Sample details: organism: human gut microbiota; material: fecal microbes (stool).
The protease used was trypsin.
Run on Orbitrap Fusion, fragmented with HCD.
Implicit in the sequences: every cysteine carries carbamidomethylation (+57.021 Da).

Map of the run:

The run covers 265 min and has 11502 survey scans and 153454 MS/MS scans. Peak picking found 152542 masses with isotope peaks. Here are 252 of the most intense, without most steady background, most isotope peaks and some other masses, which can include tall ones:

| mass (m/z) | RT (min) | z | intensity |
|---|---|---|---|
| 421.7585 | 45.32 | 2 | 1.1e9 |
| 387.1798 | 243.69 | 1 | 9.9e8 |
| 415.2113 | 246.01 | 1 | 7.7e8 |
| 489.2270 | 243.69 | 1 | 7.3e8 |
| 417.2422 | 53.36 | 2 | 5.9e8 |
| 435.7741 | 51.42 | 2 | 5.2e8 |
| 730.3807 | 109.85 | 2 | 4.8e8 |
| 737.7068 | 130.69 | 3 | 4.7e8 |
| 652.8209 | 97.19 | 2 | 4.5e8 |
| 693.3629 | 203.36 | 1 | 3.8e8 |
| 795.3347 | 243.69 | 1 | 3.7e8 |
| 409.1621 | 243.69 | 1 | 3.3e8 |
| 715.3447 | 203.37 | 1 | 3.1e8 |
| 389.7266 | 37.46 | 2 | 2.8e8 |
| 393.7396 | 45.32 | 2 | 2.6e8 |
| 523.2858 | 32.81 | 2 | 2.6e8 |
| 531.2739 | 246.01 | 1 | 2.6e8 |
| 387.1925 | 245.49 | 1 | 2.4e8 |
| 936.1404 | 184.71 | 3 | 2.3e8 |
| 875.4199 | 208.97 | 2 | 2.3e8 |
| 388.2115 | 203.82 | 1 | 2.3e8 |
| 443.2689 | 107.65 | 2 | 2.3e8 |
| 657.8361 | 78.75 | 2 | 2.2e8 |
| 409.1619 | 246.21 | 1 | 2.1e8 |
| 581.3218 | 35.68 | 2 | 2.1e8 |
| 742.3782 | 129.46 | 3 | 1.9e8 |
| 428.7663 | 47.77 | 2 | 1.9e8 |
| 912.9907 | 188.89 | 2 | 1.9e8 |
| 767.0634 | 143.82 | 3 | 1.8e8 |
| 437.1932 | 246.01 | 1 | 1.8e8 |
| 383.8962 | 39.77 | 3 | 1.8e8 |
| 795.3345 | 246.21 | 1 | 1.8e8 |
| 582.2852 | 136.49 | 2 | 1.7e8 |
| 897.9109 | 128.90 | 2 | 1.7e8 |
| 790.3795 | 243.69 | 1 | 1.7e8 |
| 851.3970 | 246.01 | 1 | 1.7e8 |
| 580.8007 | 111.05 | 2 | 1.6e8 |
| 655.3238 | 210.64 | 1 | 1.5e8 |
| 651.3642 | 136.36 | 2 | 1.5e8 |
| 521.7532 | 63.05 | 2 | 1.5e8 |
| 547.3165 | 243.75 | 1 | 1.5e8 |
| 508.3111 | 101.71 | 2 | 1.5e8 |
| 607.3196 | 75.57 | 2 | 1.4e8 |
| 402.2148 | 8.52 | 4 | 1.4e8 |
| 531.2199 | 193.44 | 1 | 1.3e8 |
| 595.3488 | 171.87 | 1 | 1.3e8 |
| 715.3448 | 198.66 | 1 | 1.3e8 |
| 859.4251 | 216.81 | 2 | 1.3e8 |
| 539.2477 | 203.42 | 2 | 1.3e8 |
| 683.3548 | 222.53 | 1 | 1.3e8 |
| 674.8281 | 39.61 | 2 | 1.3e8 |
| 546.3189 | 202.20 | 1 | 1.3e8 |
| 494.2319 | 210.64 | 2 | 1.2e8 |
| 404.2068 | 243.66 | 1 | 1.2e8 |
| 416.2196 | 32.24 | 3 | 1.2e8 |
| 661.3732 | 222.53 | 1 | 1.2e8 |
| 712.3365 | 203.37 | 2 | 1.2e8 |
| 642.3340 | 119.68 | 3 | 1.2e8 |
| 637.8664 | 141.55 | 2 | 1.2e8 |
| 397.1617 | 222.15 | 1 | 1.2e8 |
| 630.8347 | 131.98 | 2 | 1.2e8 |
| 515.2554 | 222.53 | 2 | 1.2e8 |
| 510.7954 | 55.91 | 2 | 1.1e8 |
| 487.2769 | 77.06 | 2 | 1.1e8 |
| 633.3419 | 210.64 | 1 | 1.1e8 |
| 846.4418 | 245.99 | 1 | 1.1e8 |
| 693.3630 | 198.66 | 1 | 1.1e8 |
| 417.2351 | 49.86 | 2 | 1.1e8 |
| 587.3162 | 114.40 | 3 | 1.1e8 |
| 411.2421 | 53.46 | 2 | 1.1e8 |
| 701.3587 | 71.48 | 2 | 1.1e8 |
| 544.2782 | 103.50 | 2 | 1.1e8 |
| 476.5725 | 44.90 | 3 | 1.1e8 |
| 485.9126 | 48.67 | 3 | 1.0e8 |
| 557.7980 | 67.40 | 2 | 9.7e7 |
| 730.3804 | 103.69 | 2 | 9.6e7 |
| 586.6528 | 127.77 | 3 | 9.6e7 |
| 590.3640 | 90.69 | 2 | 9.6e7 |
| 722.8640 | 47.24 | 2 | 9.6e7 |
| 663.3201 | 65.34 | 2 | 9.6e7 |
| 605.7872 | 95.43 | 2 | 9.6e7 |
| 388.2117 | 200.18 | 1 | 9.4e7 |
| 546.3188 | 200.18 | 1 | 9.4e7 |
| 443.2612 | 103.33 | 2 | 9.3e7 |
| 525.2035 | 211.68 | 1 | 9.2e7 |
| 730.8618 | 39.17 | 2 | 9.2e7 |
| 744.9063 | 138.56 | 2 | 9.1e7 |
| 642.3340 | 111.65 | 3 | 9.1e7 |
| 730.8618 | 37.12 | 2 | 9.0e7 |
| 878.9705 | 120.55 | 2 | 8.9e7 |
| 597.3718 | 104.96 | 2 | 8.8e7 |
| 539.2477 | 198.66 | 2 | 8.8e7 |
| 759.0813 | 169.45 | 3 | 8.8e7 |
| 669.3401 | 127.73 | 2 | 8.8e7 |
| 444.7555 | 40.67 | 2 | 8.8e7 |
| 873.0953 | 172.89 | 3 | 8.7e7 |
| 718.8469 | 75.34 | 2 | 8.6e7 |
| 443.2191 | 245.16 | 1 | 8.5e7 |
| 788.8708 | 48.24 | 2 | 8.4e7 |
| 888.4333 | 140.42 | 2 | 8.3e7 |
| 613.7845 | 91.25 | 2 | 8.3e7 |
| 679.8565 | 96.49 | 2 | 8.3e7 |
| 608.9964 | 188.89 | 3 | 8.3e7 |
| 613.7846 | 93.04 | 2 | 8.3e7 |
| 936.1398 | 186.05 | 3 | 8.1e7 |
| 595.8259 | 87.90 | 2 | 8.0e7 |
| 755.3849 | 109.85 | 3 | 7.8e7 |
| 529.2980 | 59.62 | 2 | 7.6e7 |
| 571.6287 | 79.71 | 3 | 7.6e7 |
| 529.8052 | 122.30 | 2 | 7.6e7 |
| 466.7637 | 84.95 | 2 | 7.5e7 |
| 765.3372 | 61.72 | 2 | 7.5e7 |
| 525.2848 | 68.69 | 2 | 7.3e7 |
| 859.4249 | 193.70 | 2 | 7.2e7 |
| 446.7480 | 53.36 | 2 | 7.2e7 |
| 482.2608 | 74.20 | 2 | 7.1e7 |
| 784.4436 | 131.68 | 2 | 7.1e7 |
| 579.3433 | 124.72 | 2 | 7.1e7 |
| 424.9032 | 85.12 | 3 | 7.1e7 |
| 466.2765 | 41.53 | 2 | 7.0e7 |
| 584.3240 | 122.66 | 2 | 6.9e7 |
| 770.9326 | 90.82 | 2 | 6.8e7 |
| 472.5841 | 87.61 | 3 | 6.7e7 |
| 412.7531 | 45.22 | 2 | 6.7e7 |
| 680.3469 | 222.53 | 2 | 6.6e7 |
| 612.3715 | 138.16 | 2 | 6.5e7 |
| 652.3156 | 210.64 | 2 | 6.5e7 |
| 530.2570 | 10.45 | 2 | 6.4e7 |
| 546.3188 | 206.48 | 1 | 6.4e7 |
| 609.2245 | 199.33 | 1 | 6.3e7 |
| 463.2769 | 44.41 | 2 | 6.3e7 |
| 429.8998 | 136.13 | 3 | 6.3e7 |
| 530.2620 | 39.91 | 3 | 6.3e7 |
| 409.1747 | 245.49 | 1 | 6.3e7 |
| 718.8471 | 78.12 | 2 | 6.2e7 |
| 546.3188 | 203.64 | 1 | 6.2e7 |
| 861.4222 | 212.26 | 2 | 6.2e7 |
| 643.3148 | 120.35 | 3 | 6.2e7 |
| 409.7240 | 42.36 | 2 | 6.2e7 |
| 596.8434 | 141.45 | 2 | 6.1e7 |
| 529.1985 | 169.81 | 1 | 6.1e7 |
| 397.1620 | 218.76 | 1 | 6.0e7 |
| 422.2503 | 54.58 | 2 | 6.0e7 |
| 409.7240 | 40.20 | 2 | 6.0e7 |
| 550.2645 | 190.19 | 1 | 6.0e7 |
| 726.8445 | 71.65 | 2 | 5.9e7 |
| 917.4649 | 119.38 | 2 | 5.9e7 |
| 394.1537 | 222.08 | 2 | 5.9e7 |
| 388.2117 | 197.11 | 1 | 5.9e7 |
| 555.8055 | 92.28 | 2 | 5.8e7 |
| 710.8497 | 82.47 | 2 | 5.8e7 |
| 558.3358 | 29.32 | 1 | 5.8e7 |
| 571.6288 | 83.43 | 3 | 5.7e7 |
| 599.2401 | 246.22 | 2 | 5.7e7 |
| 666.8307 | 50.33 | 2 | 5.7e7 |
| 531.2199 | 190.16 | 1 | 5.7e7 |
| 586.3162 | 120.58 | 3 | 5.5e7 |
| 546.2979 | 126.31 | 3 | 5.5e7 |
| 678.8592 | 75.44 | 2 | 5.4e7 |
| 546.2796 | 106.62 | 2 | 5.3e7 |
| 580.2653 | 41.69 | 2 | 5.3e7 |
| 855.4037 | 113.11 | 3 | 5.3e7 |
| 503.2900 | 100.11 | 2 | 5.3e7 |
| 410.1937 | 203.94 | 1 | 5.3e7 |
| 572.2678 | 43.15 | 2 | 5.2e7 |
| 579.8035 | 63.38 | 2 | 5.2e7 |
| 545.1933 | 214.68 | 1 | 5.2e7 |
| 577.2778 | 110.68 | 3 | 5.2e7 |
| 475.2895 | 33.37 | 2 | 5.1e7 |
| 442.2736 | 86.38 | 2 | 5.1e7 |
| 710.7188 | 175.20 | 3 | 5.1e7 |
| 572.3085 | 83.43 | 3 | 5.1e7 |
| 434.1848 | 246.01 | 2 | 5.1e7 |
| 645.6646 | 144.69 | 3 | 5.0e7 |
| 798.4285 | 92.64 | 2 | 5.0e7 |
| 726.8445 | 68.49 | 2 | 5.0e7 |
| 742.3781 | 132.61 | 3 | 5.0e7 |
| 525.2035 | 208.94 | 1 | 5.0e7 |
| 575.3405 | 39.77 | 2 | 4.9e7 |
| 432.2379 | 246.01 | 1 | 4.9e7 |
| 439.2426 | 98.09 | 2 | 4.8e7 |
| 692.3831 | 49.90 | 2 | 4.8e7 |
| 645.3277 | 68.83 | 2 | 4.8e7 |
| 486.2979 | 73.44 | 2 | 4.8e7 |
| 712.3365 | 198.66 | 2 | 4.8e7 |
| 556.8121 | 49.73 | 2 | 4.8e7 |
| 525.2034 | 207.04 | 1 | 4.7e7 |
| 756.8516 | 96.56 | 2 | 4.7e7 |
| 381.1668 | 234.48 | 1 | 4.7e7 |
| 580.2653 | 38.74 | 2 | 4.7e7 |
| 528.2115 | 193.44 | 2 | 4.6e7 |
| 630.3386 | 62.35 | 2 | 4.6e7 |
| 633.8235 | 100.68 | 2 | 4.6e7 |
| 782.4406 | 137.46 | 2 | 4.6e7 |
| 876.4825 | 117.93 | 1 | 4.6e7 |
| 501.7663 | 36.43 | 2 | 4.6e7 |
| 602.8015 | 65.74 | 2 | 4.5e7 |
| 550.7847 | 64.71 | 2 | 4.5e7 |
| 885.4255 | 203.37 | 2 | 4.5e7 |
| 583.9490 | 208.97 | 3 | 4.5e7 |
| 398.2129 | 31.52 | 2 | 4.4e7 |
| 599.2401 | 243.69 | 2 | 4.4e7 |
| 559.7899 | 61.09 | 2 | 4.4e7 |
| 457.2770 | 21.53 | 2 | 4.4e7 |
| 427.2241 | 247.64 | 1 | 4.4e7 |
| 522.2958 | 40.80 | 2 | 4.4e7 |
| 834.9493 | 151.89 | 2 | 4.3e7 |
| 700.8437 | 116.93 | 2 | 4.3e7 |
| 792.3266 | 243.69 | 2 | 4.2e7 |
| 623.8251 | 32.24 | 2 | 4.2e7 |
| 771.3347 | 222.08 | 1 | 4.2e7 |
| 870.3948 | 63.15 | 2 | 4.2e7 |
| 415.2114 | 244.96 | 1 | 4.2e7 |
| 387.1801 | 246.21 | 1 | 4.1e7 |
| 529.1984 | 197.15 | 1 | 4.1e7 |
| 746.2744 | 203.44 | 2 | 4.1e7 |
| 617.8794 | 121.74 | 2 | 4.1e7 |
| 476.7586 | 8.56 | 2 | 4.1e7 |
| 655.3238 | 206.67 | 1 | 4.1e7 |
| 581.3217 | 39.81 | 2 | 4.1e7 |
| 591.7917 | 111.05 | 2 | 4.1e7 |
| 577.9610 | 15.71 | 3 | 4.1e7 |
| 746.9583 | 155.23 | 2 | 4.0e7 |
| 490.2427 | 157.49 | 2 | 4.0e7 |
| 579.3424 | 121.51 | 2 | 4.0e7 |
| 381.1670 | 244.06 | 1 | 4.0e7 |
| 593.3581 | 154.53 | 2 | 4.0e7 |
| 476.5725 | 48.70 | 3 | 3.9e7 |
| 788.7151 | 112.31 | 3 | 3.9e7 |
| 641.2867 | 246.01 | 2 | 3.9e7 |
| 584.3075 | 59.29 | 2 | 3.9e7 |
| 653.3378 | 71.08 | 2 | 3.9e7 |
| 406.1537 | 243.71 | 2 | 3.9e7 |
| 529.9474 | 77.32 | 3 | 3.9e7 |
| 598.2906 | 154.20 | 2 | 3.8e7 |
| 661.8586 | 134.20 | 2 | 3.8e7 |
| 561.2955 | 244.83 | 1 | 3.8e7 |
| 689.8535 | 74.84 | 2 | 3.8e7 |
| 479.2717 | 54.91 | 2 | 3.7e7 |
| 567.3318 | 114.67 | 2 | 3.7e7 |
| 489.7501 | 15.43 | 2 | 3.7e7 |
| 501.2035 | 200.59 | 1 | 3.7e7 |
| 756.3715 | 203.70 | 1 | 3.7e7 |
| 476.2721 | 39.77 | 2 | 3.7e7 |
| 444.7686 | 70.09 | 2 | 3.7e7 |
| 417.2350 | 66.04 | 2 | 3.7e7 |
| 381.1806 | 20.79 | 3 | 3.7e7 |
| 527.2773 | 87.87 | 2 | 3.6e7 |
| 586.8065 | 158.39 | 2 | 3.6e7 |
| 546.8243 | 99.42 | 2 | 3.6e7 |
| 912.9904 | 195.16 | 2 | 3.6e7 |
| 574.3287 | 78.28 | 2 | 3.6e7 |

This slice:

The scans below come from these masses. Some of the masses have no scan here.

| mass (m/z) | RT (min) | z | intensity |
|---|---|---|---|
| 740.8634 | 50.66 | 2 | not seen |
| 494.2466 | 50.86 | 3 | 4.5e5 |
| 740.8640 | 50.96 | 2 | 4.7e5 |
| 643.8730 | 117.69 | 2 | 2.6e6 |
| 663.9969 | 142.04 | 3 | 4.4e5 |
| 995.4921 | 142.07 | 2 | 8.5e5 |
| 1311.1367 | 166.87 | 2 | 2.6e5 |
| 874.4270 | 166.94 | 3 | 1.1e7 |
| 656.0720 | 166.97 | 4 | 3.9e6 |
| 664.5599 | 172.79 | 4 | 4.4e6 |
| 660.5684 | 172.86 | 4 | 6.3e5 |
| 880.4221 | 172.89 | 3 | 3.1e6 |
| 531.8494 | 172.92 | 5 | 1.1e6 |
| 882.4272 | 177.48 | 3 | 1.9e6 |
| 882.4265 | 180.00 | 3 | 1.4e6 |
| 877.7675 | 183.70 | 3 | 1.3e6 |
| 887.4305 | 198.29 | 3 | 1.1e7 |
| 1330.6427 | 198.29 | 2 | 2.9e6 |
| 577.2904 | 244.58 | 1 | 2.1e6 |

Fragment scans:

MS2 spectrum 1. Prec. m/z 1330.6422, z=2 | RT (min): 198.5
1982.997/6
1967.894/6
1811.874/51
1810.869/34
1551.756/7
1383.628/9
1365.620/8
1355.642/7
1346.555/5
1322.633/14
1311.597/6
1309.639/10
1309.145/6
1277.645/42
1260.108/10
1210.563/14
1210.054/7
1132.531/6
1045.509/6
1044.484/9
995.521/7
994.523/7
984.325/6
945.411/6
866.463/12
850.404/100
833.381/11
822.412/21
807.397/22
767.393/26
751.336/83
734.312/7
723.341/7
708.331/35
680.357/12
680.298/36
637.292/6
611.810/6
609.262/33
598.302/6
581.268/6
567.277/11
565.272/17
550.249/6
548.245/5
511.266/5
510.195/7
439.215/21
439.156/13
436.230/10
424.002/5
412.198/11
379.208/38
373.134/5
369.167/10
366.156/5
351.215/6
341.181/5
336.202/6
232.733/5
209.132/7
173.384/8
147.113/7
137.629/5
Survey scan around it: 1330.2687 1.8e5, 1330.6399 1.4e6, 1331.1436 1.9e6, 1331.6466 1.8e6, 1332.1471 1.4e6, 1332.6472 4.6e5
Best hit: [Carbamyl]-VVHGEDAVPYSWPWQVSLQYEK
Reliability: 0.85
Other contenders: none of these (0.15)
Peak labels: 147.113 is y1, 351.215 is a3, 373.134 is int GEDA, 379.208 is b3, 412.198 is int PWQ, 436.230 is b4, 439.156 is int HGED, 439.215 is y3, 511.266 is int PWQV, 550.249 is y4-17, 565.272 is b5, 567.277 is y4, 598.302 is int PWQVS, 680.298 is b6, 680.357 is y5, 723.341 is a7, 751.336 is b7, 767.393 is y6, 822.412 is a8, 850.404 is b8, 866.463 is y7, 994.523 is y8, 995.521 is y8 isotope, 1132.531 is y19-18^2+, 1277.645 is y10, 1355.642 is a12, 1365.620 is b12-18, 1383.628 is b12, 1810.869 is y14, 1811.874 is y14 isotope

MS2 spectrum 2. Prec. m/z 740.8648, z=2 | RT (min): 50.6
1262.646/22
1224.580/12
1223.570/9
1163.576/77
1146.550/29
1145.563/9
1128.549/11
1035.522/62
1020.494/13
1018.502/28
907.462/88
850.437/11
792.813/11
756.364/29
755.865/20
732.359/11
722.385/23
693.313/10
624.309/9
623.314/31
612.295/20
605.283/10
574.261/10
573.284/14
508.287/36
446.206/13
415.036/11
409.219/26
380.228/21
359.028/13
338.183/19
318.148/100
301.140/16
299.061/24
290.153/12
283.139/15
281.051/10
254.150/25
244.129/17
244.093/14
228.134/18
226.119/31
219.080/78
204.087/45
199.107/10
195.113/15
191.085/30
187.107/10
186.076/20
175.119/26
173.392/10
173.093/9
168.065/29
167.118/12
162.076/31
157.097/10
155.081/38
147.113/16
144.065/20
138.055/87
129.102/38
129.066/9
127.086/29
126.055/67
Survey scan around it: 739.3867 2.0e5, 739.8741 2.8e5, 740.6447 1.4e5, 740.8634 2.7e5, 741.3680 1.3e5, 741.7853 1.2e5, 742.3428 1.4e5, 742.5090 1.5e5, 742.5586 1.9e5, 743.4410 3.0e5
Best hit: M[Oxidation]AVQQGQVDVAYR
Reliability: 0.99
Peak labels: 155.081 is b2-64, 175.119 is y1, 191.085 is a2, 219.080 is b2, 228.134 is int VQ, 254.150 is b3-64, 290.153 is a3, 318.148 is b3, 338.183 is y2, 409.219 is y3, 446.206 is b4, 508.287 is y4, 573.284 is y10-18^2+, 574.261 is b5, 623.314 is y5, 722.385 is y6, 850.437 is y7, 907.462 is y8, 1018.502 is y9-17, 1035.522 is y9, 1145.563 is y10-18, 1146.550 is y10-17, 1163.576 is y10, 1262.646 is y11

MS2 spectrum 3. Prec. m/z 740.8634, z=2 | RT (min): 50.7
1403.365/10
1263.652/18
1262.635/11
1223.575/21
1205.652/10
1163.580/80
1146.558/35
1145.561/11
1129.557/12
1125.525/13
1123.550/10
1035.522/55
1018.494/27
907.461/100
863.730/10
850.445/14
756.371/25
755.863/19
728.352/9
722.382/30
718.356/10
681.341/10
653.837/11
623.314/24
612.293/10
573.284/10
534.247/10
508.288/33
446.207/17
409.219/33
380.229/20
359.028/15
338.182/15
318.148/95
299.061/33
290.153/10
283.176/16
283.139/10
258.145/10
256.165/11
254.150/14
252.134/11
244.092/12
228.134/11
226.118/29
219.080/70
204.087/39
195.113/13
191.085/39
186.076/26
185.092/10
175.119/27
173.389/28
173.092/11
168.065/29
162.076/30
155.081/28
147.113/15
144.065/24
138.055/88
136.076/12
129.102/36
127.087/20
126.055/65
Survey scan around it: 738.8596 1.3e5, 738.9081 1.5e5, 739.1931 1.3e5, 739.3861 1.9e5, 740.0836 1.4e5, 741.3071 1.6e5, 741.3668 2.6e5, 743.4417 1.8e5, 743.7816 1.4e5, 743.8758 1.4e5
The same precursor as scan 2 and at about the same time. Recurring here: scan 2's y3, y4, y5, y6, y7, y8, y9 and y10.
Best hit: M[Oxidation]AVQQGQVDVAYR
Reliability: 0.99
Peak labels: 136.076 is imm(Y), 155.081 is b2-64, 175.119 is y1, 191.085 is a2, 219.080 is b2, 228.134 is int VQ, 254.150 is b3-64, 290.153 is a3, 318.148 is b3, 338.182 is y2, 409.219 is y3, 446.207 is b4, 508.288 is y4, 573.284 is y10-18^2+, 623.314 is y5, 722.382 is y6, 850.445 is y7, 907.461 is y8, 1018.494 is y9-17, 1035.522 is y9, 1125.525 is b11-18, 1145.561 is y10-18, 1146.558 is y10-17, 1163.580 is y10

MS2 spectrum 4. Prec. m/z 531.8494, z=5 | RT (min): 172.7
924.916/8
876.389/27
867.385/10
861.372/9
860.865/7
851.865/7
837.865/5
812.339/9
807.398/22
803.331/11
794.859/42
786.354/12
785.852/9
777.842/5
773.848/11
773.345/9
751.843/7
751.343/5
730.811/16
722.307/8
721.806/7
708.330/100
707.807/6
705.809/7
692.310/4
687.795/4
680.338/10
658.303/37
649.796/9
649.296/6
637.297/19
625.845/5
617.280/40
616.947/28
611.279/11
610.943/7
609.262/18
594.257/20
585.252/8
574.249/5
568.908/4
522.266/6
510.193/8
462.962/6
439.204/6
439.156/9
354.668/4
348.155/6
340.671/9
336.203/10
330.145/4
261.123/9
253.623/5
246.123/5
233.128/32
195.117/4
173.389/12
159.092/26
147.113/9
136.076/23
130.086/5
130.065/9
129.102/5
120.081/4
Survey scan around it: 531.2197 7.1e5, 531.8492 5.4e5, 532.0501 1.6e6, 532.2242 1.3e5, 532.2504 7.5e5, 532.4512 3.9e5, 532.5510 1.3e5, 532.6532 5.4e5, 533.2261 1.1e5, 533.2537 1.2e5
Best hit: VVHGEDAVPYSWPWQVSLQYEK, carrying a calcium ion in place of two protons (+37.947 Da) at an undetermined site
Reliability: 0.40
Other contenders: none of these (0.60)
Peak labels: 129.102 is y1-18, 130.086 is y1-17, 136.076 is imm(Y), 147.113 is y1, 159.092 is imm(W), 233.128 is int PY-28, 261.123 is int PY, 330.145 is int PYS-18, 336.203 is b3, 348.155 is int PYS, 354.668 is b7^2+, 439.156 is int HGED, 522.266 is b5, 637.297 is b6, 649.296 is y10-18^2+, 649.796 is y10-18^2+ isotope, 658.303 is y10^2+, 680.338 is a7, 708.330 is b7, 751.343 is y11^2+, 751.843 is y11^2+ isotope, 785.852 is y12-18^2+, 786.354 is y12-18^2+ isotope, 794.859 is y12^2+, 807.398 is b8, 867.385 is y13-18^2+, 876.389 is y13^2+, 924.916 is y14^2+

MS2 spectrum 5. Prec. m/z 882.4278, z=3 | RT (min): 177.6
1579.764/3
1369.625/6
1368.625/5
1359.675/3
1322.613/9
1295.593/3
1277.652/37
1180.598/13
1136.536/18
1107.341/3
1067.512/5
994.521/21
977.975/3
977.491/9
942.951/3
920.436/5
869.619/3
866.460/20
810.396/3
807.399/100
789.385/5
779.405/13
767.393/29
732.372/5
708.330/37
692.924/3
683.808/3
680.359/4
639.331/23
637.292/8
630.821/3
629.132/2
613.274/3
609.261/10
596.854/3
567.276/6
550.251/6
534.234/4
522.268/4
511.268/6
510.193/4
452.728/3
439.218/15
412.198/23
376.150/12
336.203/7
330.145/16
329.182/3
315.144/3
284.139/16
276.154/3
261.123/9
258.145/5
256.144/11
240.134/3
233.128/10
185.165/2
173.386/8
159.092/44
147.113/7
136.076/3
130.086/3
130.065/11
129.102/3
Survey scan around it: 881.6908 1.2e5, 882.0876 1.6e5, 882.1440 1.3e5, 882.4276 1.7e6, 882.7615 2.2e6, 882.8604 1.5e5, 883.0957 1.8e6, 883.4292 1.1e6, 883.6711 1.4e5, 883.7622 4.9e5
Best hit: unknown

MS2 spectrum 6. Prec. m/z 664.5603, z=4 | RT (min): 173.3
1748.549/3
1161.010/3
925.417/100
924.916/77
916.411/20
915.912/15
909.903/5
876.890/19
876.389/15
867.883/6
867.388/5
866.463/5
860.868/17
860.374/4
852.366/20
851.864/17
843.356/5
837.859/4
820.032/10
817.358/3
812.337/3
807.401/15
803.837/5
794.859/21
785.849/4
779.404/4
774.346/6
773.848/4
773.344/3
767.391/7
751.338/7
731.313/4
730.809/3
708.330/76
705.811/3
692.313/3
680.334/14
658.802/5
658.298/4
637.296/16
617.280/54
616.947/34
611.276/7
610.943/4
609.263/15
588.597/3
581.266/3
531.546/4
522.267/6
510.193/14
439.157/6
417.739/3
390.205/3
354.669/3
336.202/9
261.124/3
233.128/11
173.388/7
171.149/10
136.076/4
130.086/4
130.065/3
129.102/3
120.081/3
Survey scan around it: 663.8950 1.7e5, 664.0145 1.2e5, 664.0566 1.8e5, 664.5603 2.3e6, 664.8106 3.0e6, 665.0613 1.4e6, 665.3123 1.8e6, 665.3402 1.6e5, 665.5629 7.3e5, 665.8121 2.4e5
Best hit: none found

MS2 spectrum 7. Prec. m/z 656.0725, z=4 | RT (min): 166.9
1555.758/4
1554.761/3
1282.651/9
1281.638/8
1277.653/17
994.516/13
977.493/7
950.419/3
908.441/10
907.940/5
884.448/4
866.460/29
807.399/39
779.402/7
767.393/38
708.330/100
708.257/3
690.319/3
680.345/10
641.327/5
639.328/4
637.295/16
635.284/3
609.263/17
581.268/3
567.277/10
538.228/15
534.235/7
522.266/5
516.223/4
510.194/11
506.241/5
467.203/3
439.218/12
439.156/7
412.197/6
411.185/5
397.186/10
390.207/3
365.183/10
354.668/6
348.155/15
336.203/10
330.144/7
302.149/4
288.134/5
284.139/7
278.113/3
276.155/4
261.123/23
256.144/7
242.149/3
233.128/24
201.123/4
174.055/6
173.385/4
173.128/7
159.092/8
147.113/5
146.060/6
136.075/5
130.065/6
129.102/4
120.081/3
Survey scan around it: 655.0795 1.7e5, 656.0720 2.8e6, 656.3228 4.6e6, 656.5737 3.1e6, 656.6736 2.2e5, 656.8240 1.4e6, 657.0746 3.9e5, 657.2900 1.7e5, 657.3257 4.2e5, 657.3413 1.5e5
Against scan 1, this peptide measures about 39.01 Da lighter. Recurring here: that scan's y1, y3, y4, y6, y7, y8 and y10.
Best hit: VVHGEDAVPYSW[Trp->Kynurenin]PWQVSLQYEK
Reliability: 0.60
Other contenders: VVHGEDAVPYSWPW[Trp->Kynurenin]QVSLQYEK (0.25); none of these (0.15)
Peak labels for the first candidate: 129.102 is y1-18, 136.075 is imm(Y), 147.113 is y1, 159.092 is imm(W), 173.128 is int SL-28, 201.123 is int SL, 233.128 is int PY-28, 242.149 is int LQ, 261.123 is int PY, 276.155 is y2, 278.113 is int SW[Trp->Kynurenin], 284.139 is y4^2+, 288.134 is int W[Trp->Kynurenin]P, 330.144 is int PYS-18, 336.203 is b3, 348.155 is int PYS, 354.668 is b7^2+, 412.197 is int PWQ, 439.156 is int HGED, 439.218 is y3, 522.266 is b5, 538.228 is int PYSW[Trp->Kynurenin], 567.277 is y4, 635.284 is int PYSW[Trp->Kynurenin]P, 637.295 is b6, 639.328 is y10^2+, 690.319 is b7-18, 708.330 is b7, 767.393 is y6, 779.402 is a8, 807.399 is b8, 866.460 is y7, 907.940 is y14^2+, 908.441 is y14^2+ isotope, 977.493 is y8-17, 994.516 is y8, 1277.653 is y10, 1554.761 is y12, 1555.758 is y12 isotope

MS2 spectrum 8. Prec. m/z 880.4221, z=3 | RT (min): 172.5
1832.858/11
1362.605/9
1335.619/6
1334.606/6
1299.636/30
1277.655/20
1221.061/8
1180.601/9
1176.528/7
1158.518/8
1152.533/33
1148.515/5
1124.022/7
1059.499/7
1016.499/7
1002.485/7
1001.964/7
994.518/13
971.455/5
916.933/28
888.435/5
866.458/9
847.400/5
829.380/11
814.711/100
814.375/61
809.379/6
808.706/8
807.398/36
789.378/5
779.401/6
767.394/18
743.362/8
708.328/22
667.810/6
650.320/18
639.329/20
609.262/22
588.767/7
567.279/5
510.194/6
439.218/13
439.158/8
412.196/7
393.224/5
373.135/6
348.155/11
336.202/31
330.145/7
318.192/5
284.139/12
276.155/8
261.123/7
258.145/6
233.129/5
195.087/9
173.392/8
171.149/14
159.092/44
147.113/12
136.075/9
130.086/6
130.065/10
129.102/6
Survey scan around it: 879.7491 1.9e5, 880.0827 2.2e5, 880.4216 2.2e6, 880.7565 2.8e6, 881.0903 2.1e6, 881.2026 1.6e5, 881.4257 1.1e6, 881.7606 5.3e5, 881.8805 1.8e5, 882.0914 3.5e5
Best hit: none found

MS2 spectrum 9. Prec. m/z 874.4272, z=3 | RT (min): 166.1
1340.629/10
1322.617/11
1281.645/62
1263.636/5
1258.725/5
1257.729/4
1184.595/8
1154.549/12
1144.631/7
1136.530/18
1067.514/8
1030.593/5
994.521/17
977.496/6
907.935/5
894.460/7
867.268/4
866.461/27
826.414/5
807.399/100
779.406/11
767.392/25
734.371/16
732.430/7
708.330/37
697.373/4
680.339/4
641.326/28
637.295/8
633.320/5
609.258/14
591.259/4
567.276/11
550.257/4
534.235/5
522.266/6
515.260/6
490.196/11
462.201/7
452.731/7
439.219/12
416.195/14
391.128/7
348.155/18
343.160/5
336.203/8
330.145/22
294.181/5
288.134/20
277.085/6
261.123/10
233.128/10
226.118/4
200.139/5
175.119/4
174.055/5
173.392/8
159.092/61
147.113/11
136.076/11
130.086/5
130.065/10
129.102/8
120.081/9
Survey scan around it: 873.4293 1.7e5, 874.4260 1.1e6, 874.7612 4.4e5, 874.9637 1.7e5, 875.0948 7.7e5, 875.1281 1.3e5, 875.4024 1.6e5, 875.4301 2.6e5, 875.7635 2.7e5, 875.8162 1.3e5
Against scan 1, the neutral mass is about 39.01 Da lighter. The peaks in common include scan 1's y1, y3, y4, y6, y7 and y8.
Best hit: VVHGEDAVPYSWPW[Trp->Kynurenin]QVSLQYEK
Reliability: 0.90
Peak labels: 129.102 is y1-18, 130.086 is y1-17, 136.076 is imm(Y), 147.113 is y1, 159.092 is imm(W), 233.128 is int PY-28, 261.123 is int PY, 288.134 is int PW[Trp->Kynurenin], 330.145 is int PYS-18, 336.203 is b3, 348.155 is int PYS, 416.195 is int PW[Trp->Kynurenin]Q, 439.219 is y3, 452.731 is b9^2+, 515.260 is int PW[Trp->Kynurenin]QV, 522.266 is b5, 534.235 is int PYSW, 567.276 is y4, 637.295 is b6, 641.326 is y10^2+, 680.339 is a7, 708.330 is b7, 734.371 is y11^2+, 767.392 is y6, 779.406 is a8, 807.399 is b8, 866.461 is y7, 907.935 is y14^2+, 977.496 is y8-17, 994.521 is y8, 1067.514 is b10, 1136.530 is b11-18, 1154.549 is b11, 1184.595 is y9, 1263.636 is y10-18, 1281.645 is y10, 1322.617 is b12-18, 1340.629 is b12

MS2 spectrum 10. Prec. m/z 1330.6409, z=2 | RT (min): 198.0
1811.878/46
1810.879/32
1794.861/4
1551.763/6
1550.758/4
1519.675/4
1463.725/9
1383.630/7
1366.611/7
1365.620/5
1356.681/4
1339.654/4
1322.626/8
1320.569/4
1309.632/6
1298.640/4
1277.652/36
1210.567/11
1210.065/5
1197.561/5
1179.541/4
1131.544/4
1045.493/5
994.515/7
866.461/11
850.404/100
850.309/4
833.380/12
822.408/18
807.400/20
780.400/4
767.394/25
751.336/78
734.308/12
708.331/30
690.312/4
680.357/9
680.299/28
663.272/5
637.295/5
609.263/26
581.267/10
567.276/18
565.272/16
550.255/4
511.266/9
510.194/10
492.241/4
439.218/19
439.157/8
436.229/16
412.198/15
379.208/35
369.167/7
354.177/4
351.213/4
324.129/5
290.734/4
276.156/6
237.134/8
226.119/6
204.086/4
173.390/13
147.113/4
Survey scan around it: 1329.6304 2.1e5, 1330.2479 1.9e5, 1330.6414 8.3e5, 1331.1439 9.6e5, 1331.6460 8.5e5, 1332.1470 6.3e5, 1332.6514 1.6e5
The same precursor as scan 1 and at about the same time. The peaks in common include scan 1's y3, y4, y5, y6, y7, y8, y10 and y14.
Best hit: [Carbamyl]-VVHGEDAVPYSWPWQVSLQYEK
Reliability: 0.90
Peak labels: 147.113 is y1, 237.134 is int VH, 276.156 is y2, 324.129 is int HGE, 351.213 is a3, 379.208 is b3, 412.198 is int PWQ, 436.229 is b4, 439.157 is int HGED, 439.218 is y3, 492.241 is int SLQY, 511.266 is int PWQV, 550.255 is y4-17, 565.272 is b5, 567.276 is y4, 680.299 is b6, 680.357 is y5, 751.336 is b7, 767.394 is y6, 822.408 is a8, 850.404 is b8, 866.461 is y7, 994.515 is y8, 1179.541 is b11-18, 1197.561 is b11, 1210.065 is y20^2+, 1210.567 is y20^2+ isotope, 1277.652 is y10, 1365.620 is b12-18, 1383.630 is b12, 1463.725 is y11, 1550.758 is y12, 1551.763 is y12 isotope, 1810.879 is y14, 1811.878 is y14 isotope

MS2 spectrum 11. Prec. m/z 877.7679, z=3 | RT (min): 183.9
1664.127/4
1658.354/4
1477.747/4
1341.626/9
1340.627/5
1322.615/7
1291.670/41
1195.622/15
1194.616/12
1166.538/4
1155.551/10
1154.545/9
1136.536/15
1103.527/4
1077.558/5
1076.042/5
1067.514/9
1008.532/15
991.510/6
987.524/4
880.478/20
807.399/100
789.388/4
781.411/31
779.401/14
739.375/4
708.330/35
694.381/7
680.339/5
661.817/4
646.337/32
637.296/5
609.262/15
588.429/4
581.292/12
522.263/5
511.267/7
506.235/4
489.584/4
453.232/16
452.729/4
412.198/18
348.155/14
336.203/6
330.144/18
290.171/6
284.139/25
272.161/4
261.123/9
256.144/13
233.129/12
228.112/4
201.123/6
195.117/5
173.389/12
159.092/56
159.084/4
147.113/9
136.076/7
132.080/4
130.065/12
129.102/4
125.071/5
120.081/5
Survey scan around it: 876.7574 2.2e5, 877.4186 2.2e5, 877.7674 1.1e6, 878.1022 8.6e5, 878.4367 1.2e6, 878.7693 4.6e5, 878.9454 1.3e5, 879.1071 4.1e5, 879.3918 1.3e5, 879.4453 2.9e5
Compared with scan 9, the neutral mass is about 10.02 Da heavier. Shared peaks include scan 9's b6, b7, b8, b9^2+, b10, b11, b12 and y1. Shifted by that mass, divided by the ion's charge: scan 9's y9 to 1194.616, y10 to 1291.670, y10^2+ to 646.337, y11^2+ to 739.375.
Best hit: VVHGEDAVPYSWPWQVSLQYE[Methyl]K
Reliability: 0.90
Peak labels: 129.102 is y1-18, 136.076 is imm(Y), 147.113 is y1, 159.092 is imm(W), 201.123 is int SL, 233.129 is int PY-28, 256.144 is int WP-28, 261.123 is int PY, 272.161 is y2-18, 284.139 is int WP, 290.171 is y2, 330.144 is int PYS-18, 336.203 is b3, 348.155 is int PYS, 412.198 is int PWQ, 452.729 is b9^2+, 453.232 is y3, 511.267 is int PWQV, 522.263 is b5, 581.292 is y4, 637.296 is b6, 646.337 is y10^2+, 661.817 is b12-18^2+, 680.339 is a7, 694.381 is y5, 708.330 is b7, 739.375 is y11^2+, 779.401 is a8, 781.411 is y6, 789.388 is b8-18, 807.399 is b8, 880.478 is y7, 991.510 is y8-17, 1008.532 is y8, 1067.514 is b10, 1136.536 is b11-18, 1154.545 is b11, 1155.551 is b11 isotope, 1194.616 is y9, 1195.622 is y9 isotope, 1291.670 is y10, 1322.615 is b12-18, 1340.627 is b12, 1477.747 is y11

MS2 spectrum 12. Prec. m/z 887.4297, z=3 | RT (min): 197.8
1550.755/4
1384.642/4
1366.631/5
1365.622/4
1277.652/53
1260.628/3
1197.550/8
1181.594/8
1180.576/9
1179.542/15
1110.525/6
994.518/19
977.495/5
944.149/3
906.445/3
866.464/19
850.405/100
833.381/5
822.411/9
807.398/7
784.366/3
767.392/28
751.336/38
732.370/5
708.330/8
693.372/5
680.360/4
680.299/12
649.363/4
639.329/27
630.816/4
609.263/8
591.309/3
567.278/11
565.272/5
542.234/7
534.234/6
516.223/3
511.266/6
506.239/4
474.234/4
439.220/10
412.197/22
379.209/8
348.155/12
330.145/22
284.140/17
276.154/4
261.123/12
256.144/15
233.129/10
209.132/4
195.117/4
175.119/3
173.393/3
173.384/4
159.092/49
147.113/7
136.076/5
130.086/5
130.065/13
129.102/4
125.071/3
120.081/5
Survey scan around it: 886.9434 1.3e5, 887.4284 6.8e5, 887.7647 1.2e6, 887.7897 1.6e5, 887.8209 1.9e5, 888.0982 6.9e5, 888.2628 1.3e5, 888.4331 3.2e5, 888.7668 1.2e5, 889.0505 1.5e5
The same neutral mass as scan 10, at another charge and at about the same time. Recurring here: that scan's y3, y4, y5, y6, y7, y8, y10 and y12.
Best hit: [Carbamyl]-VVHGEDAVPYSWPWQVSLQYEK
Reliability: 0.85
Other contenders: none of these (0.15)
Peak labels: 129.102 is y1-18, 130.086 is y1-17, 136.076 is imm(Y), 147.113 is y1, 159.092 is imm(W), 233.129 is int PY-28, 261.123 is int PY, 276.154 is y2, 284.140 is y4^2+, 330.145 is int PYS-18, 348.155 is int PYS, 379.209 is b3, 412.197 is int PWQ, 439.220 is y3, 474.234 is b9^2+, 511.266 is int PWQV, 534.234 is int PYSW, 565.272 is b5, 567.278 is y4, 630.816 is y10-17^2+, 639.329 is y10^2+, 680.299 is b6, 680.360 is y5, 732.370 is y11^2+, 751.336 is b7, 767.392 is y6, 822.411 is a8, 850.405 is b8, 866.464 is y7, 977.495 is y8-17, 994.518 is y8, 1110.525 is b10, 1179.542 is b11-18, 1197.550 is b11, 1260.628 is y10-17, 1277.652 is y10, 1365.622 is b12-18, 1366.631 is b12-18 isotope, 1550.755 is y12

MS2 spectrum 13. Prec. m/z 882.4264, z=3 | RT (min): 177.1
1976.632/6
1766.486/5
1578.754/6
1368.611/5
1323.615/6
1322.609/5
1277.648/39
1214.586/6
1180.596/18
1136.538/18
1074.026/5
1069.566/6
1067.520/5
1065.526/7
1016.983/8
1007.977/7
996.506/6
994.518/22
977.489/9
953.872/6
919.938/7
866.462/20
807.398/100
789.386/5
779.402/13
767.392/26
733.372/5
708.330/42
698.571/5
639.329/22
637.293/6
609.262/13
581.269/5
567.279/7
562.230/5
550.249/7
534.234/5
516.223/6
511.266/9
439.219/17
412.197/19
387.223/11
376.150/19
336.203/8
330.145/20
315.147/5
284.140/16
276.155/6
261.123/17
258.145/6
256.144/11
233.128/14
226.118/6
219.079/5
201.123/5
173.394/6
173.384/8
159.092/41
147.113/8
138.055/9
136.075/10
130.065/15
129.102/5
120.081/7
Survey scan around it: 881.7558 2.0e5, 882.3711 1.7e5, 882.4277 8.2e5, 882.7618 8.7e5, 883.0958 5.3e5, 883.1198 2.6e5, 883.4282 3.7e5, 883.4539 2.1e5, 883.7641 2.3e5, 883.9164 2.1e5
Relative to scan 11, the neutral mass is about 13.98 Da heavier. Shared peaks include scan 11's b3, b6, b7, b8, b10 and y1.
Best hit: VVHGEDAVPYS[Formyl]WPWQVSLQYEK
Reliability: 0.65
Other contenders: none of these (0.35)
Peak labels: 129.102 is y1-18, 136.075 is imm(Y), 147.113 is y1, 159.092 is imm(W), 201.123 is int SL, 233.128 is int PY-28, 258.145 is y2-18, 261.123 is int PY, 276.155 is y2, 284.140 is y4^2+, 315.147 is int WQ, 336.203 is b3, 376.150 is int PYS[Formyl], 412.197 is int PWQ, 439.219 is y3, 511.266 is int PWQV, 550.249 is y4-17, 562.230 is int PYS[Formyl]W, 567.279 is y4, 637.293 is b6, 639.329 is y10^2+, 708.330 is b7, 767.392 is y6, 779.402 is a8, 789.386 is b8-18, 807.398 is b8, 866.462 is y7, 919.938 is y14^2+, 977.489 is y8-17, 994.518 is y8, 1067.520 is b10, 1180.596 is y9, 1277.648 is y10, 1368.611 is b12, 1578.754 is y12

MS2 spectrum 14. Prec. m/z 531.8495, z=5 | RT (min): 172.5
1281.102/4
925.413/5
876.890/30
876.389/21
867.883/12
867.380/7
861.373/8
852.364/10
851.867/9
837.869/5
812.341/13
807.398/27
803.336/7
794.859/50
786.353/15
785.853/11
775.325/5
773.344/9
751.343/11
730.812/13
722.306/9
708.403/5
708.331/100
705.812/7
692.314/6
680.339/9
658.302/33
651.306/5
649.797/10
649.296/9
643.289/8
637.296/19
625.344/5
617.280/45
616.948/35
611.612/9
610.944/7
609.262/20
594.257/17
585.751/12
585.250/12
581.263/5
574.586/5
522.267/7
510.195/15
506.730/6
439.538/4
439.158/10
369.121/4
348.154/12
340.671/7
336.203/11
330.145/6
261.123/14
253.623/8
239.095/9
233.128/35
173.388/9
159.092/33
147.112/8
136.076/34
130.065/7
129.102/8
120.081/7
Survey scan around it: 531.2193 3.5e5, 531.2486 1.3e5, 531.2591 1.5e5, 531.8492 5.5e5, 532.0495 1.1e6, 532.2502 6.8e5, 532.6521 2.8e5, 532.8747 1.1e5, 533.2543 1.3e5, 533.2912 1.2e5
Best hit: VVHGEDAVPYSWPWQVSLQYEK with a calcium ion in place of two protons (+37.947 Da) (unlocalised)
Reliability: 0.40
Other contenders: none of these (0.60)
Peak labels: 129.102 is y1-18, 136.076 is imm(Y), 147.112 is y1, 159.092 is imm(W), 233.128 is int PY-28, 261.123 is int PY, 330.145 is int PYS-18, 336.203 is b3, 348.154 is int PYS, 439.158 is int HGED, 522.267 is b5, 637.296 is b6, 649.296 is y10-18^2+, 649.797 is y10-17^2+, 658.302 is y10^2+, 680.339 is a7, 708.331 is b7, 751.343 is y11^2+, 785.853 is y12-18^2+, 786.353 is y12-17^2+, 794.859 is y12^2+, 807.398 is b8, 867.380 is y13-18^2+, 867.883 is y13-18^2+ isotope, 876.389 is y13^2+, 876.890 is y13^2+ isotope

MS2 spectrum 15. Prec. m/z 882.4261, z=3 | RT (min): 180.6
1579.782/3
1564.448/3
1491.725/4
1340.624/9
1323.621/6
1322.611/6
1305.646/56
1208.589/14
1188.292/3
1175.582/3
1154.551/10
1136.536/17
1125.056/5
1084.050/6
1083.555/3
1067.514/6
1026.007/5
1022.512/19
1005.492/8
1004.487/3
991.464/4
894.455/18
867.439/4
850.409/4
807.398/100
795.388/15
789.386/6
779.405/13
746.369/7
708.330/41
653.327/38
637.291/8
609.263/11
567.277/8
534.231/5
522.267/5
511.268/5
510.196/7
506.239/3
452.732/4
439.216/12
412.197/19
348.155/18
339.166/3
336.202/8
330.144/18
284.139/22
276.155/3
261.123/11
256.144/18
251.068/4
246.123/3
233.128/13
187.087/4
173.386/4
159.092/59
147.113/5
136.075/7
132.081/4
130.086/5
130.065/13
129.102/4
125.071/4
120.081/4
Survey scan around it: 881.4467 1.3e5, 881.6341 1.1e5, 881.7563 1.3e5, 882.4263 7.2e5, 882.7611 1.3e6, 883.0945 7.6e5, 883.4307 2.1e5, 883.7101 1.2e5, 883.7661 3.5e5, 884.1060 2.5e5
Relative to scan 11, the neutral mass is about 13.97 Da heavier. Shared peaks include scan 11's b6, b7, b8, b9^2+, b10, b11, b12 and y1. Shifted by that mass: that scan's y6 to 795.388, y7 to 894.455, y8 to 1022.512, y9 to 1208.589, y10 to 1305.646.
Best hit: VVHGEDAVPYSWPWQVS[Formyl]LQYEK
Reliability: 0.90
Peak labels: 129.102 is y1-18, 130.086 is y1-17, 136.075 is imm(Y), 147.113 is y1, 159.092 is imm(W), 233.128 is int PY-28, 261.123 is int PY, 276.155 is y2, 284.139 is y4^2+, 330.144 is int PYS-18, 336.202 is b3, 348.155 is int PYS, 412.197 is int PWQ, 439.216 is y3, 452.732 is b9^2+, 511.268 is int PWQV, 522.267 is b5, 534.231 is int PYSW, 567.277 is y4, 637.291 is b6, 653.327 is y10^2+, 708.330 is b7, 746.369 is y11^2+, 779.405 is a8, 789.386 is b8-18, 795.388 is y6, 807.398 is b8, 894.455 is y7, 1005.492 is y8-17, 1022.512 is y8, 1067.514 is b10, 1136.536 is b11-18, 1154.551 is b11, 1208.589 is y9, 1305.646 is y10, 1322.611 is b12-18, 1323.621 is b12-18 isotope, 1340.624 is b12, 1491.725 is y11

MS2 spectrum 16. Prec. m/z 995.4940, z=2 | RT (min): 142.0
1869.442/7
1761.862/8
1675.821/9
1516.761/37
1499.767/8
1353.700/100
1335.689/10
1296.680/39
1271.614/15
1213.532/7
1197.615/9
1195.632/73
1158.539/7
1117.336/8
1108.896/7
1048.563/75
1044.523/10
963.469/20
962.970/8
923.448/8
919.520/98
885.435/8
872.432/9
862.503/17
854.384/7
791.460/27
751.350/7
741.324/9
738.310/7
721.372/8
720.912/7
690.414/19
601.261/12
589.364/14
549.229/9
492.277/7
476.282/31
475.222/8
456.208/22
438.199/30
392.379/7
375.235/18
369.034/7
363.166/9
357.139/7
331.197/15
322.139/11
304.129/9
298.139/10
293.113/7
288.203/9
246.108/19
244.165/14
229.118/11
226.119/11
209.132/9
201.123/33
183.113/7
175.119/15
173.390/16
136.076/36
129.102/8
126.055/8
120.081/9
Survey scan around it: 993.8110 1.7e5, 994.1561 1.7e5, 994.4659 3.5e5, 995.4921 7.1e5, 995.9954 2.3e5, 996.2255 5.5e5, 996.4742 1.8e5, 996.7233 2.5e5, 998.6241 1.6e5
Best hit: EVSGTYGTFEGATTLTSLR
Reliability: 0.99
Peak labels: 120.081 is imm(F), 136.076 is imm(Y), 175.119 is y1, 201.123 is a2, 229.118 is b2, 246.108 is int SGT, 288.203 is y2, 298.139 is b3-18, 304.129 is int GTY-18, 322.139 is int GTY, 375.235 is y3, 456.208 is b5-18, 476.282 is y4, 589.364 is y5, 690.414 is y6, 791.460 is y7, 862.503 is y8, 872.432 is y17-18^2+, 919.520 is y9, 1048.563 is y10, 1195.632 is y11, 1296.680 is y12, 1335.689 is y13-18, 1353.700 is y13, 1516.761 is y14, 1761.862 is y17

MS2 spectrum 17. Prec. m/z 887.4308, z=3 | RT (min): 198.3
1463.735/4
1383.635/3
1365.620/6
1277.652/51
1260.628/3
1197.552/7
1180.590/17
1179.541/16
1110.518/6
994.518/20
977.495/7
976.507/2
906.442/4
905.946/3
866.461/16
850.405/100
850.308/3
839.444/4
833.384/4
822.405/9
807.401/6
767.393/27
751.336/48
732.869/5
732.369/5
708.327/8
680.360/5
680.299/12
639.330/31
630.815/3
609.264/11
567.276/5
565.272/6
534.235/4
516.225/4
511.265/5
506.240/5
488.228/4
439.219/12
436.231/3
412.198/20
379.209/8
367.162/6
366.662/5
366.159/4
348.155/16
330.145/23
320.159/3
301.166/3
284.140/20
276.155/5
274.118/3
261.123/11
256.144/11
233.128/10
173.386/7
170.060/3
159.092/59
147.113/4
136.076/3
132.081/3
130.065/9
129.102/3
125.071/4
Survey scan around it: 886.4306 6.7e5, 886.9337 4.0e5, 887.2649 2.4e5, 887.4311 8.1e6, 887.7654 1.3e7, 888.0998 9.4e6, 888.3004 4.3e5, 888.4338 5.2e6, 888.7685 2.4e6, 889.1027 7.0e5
The same neutral mass as scan 1, at another charge and at about the same time. Shared peaks include that scan's y1, y3, y4, y5, y6, y7, y8 and y10.
Best hit: [Carbamyl]-VVHGEDAVPYSWPWQVSLQYEK
Reliability: 0.80
Other contenders: none of these (0.20)
Peak labels: 129.102 is y1-18, 136.076 is imm(Y), 147.113 is y1, 159.092 is imm(W), 233.128 is int PY-28, 261.123 is int PY, 274.118 is int SW, 276.155 is y2, 284.140 is y4^2+, 330.145 is int PYS-18, 348.155 is int PYS, 379.209 is b3, 412.198 is int PWQ, 436.231 is b4, 439.219 is y3, 511.265 is int PWQV, 534.235 is int PYSW, 565.272 is b5, 567.276 is y4, 630.815 is y10-17^2+, 639.330 is y10^2+, 680.299 is b6, 680.360 is y5, 732.369 is y11^2+, 732.869 is y11^2+ isotope, 751.336 is b7, 767.393 is y6, 822.405 is a8, 850.405 is b8, 866.461 is y7, 905.946 is y14^2+, 906.442 is y14^2+ isotope, 976.507 is y8-18, 977.495 is y8-17, 994.518 is y8, 1110.518 is b10, 1179.541 is b11-18, 1180.590 is y9, 1197.552 is b11, 1260.628 is y10-17, 1277.652 is y10, 1365.620 is b12-18, 1383.635 is b12, 1463.735 is y11

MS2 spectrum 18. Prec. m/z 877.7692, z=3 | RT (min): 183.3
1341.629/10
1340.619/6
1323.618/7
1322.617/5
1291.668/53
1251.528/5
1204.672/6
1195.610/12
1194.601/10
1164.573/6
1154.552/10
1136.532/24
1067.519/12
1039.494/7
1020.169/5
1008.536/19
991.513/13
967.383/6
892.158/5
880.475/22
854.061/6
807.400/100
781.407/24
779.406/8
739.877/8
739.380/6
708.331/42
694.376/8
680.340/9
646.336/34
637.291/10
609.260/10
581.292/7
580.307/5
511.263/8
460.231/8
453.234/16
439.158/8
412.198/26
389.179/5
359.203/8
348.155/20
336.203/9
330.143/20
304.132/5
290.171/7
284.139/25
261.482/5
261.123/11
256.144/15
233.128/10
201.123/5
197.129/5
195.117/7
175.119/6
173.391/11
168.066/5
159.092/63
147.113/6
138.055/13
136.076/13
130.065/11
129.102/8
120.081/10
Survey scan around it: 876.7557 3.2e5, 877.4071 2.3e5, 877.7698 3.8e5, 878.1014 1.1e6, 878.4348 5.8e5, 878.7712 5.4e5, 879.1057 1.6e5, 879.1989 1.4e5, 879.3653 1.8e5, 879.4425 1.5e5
Same precursor as scan 11. Recurring here: scan 11's y4, y5, y6, y7, y8, y10, y10^2+ and y11^2+.
Best hit: VVHGEDAVPYSWPWQVSLQYE[Methyl]K
Reliability: 0.90
Peak labels: 129.102 is y1-18, 136.076 is imm(Y), 147.113 is y1, 159.092 is imm(W), 197.129 is int VP, 201.123 is int SL, 233.128 is int PY-28, 256.144 is int WP-28, 261.123 is int PY, 284.139 is int WP, 290.171 is y2, 330.143 is int PYS-18, 336.203 is b3, 348.155 is int PYS, 412.198 is int PWQ, 439.158 is int HGED, 453.234 is y3, 511.263 is int PWQV, 581.292 is y4, 637.291 is b6, 646.336 is y10^2+, 680.340 is a7, 694.376 is y5, 708.331 is b7, 739.380 is y11^2+, 739.877 is y11^2+ isotope, 779.406 is a8, 781.407 is y6, 807.400 is b8, 880.475 is y7, 991.513 is y8-17, 1008.536 is y8, 1067.519 is b10, 1136.532 is b11-18, 1154.552 is b11, 1291.668 is y10, 1322.617 is b12-18, 1323.618 is b12-18 isotope, 1340.619 is b12

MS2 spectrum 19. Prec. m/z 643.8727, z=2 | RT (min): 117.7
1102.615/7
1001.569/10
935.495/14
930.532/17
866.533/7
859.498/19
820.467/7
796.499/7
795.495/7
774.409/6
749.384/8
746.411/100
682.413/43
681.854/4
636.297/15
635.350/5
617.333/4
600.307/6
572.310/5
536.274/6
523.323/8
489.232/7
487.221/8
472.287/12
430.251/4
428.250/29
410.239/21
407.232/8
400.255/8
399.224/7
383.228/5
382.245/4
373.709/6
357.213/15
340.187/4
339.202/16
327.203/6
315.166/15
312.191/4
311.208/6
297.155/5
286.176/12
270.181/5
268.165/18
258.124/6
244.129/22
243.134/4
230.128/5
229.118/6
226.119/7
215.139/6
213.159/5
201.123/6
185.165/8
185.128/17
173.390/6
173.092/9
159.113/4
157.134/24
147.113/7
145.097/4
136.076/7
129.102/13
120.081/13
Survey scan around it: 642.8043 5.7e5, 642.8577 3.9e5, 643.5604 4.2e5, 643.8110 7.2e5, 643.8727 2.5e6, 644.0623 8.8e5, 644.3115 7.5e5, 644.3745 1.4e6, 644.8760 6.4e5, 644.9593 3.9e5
Best hit: ALTAAIPLEM[Oxidation]IK
Reliability: 0.99
Peak labels: 129.102 is y1-18, 145.097 is int TA-28, 147.113 is y1, 157.134 is a2, 173.092 is int TA, 185.128 is b2, 215.139 is int LT, 226.119 is int TAA-18, 243.134 is int LE, 244.129 is int TAA, 268.165 is b3-18, 286.176 is b3, 339.202 is b4-18, 340.187 is int PLE, 357.213 is b4, 373.709 is y6^2+, 400.255 is a5, 407.232 is y3, 410.239 is b5-18, 428.250 is b5, 430.251 is y7^2+, 487.221 is int PLEM[Oxidation], 523.323 is b6-18, 536.274 is y4, 600.307 is int PLEM[Oxidation]I, 682.413 is y6-64, 746.411 is y6, 795.495 is y7-64, 796.499 is y7-64 isotope, 859.498 is y7, 866.533 is y8-64, 930.532 is y8, 1001.569 is y9, 1102.615 is y10

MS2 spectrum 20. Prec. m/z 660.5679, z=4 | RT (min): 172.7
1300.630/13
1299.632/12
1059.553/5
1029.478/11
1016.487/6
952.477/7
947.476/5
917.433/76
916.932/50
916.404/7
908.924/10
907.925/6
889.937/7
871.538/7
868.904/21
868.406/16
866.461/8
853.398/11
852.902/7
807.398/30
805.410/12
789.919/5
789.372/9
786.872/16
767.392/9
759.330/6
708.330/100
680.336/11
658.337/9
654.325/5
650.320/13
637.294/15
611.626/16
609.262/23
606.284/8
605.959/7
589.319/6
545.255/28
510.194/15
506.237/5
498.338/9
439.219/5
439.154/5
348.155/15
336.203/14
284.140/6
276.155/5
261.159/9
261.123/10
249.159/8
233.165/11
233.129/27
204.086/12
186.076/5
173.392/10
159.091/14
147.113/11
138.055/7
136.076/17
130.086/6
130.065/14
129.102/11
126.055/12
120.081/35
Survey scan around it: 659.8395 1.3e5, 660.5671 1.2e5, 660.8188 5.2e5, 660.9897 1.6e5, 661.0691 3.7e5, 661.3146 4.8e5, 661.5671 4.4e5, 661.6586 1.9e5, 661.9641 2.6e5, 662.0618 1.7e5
Best hit: no peptide assigned

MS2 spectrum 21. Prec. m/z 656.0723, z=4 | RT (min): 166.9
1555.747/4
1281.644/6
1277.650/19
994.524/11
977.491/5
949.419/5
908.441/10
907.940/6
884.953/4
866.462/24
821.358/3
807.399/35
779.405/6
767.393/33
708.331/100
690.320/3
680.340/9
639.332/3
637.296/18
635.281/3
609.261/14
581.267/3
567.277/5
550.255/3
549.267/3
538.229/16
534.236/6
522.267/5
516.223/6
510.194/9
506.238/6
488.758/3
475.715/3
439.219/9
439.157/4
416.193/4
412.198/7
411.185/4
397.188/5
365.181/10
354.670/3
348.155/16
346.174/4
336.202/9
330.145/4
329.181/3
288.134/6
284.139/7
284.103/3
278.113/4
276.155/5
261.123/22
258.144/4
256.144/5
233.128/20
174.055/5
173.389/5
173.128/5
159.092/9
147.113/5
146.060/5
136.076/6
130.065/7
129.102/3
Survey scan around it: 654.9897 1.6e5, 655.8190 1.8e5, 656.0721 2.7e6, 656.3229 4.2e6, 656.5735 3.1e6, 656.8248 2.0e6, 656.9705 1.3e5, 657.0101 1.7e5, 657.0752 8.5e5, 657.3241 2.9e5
Same neutral mass as scan 9, at another charge. A modification may sit on another residue here, which would move the fragments between the two sites. Recurring here: scan 9's b8, y1, y3, y4, y6, y7, y8 and y14^2+.
Best hit: VVHGEDAVPYSW[Trp->Kynurenin]PWQVSLQYEK
Reliability: 0.75
Other contenders: none of these (0.25)
Peak labels: 129.102 is y1-18, 136.076 is imm(Y), 147.113 is y1, 159.092 is imm(W), 233.128 is int PY-28, 258.144 is y2-18, 261.123 is int PY, 276.155 is y2, 278.113 is int SW[Trp->Kynurenin], 284.139 is y4^2+, 288.134 is int W[Trp->Kynurenin]P, 329.181 is int SLQ, 330.145 is int PYS-18, 336.202 is b3, 348.155 is int PYS, 354.670 is b7^2+, 412.198 is int PWQ, 439.157 is int HGED, 439.219 is y3, 488.758 is y8-18^2+, 522.267 is b5, 538.229 is int PYSW[Trp->Kynurenin], 549.267 is y4-18, 550.255 is y4-17, 567.277 is y4, 635.281 is int PYSW[Trp->Kynurenin]P, 637.296 is b6, 639.332 is y10^2+, 680.340 is a7, 690.320 is b7-18, 708.331 is b7, 767.393 is y6, 779.405 is a8, 807.399 is b8, 821.358 is int PYSW[Trp->Kynurenin]PW, 866.462 is y7, 907.940 is y14^2+, 908.441 is y14^2+ isotope, 977.491 is y8-17, 994.524 is y8, 1277.650 is y10

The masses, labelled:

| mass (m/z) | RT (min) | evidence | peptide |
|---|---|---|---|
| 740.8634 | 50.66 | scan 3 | M[Oxidation]AVQQGQVDVAYR |
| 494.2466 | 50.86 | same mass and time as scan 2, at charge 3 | M[Oxidation]AVQQGQVDVAYR |
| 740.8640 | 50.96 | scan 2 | M[Oxidation]AVQQGQVDVAYR |
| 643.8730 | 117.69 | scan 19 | ALTAAIPLEM[Oxidation]IK |
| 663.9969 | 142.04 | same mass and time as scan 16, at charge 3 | EVSGTYGTFEGATTLTSLR |
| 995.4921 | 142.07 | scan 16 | EVSGTYGTFEGATTLTSLR |
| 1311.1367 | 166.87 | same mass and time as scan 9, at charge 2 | VVHGEDAVPYSWPW[Trp->Kynurenin]QVSLQYEK |
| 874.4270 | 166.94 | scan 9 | VVHGEDAVPYSWPW[Trp->Kynurenin]QVSLQYEK |
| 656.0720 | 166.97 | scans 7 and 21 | VVHGEDAVPYSW[Trp->Kynurenin]PWQVSLQYEK (uncertain) |
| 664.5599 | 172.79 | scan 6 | no label |
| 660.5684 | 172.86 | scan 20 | no label |
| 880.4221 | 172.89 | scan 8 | no label |
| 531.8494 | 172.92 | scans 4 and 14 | VVHGEDAVPYSWPWQVSLQYEK with a calcium ion in place of two protons (+37.947 Da); the site is not settled (only a guess) |
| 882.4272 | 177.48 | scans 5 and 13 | VVHGEDAVPYS[Formyl]WPWQVSLQYEK (uncertain) |
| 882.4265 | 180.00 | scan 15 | VVHGEDAVPYSWPWQVS[Formyl]LQYEK |
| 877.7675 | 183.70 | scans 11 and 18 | VVHGEDAVPYSWPWQVSLQYE[Methyl]K |
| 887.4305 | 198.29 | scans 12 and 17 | [Carbamyl]-VVHGEDAVPYSWPWQVSLQYEK |
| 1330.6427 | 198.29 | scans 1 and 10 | [Carbamyl]-VVHGEDAVPYSWPWQVSLQYEK |
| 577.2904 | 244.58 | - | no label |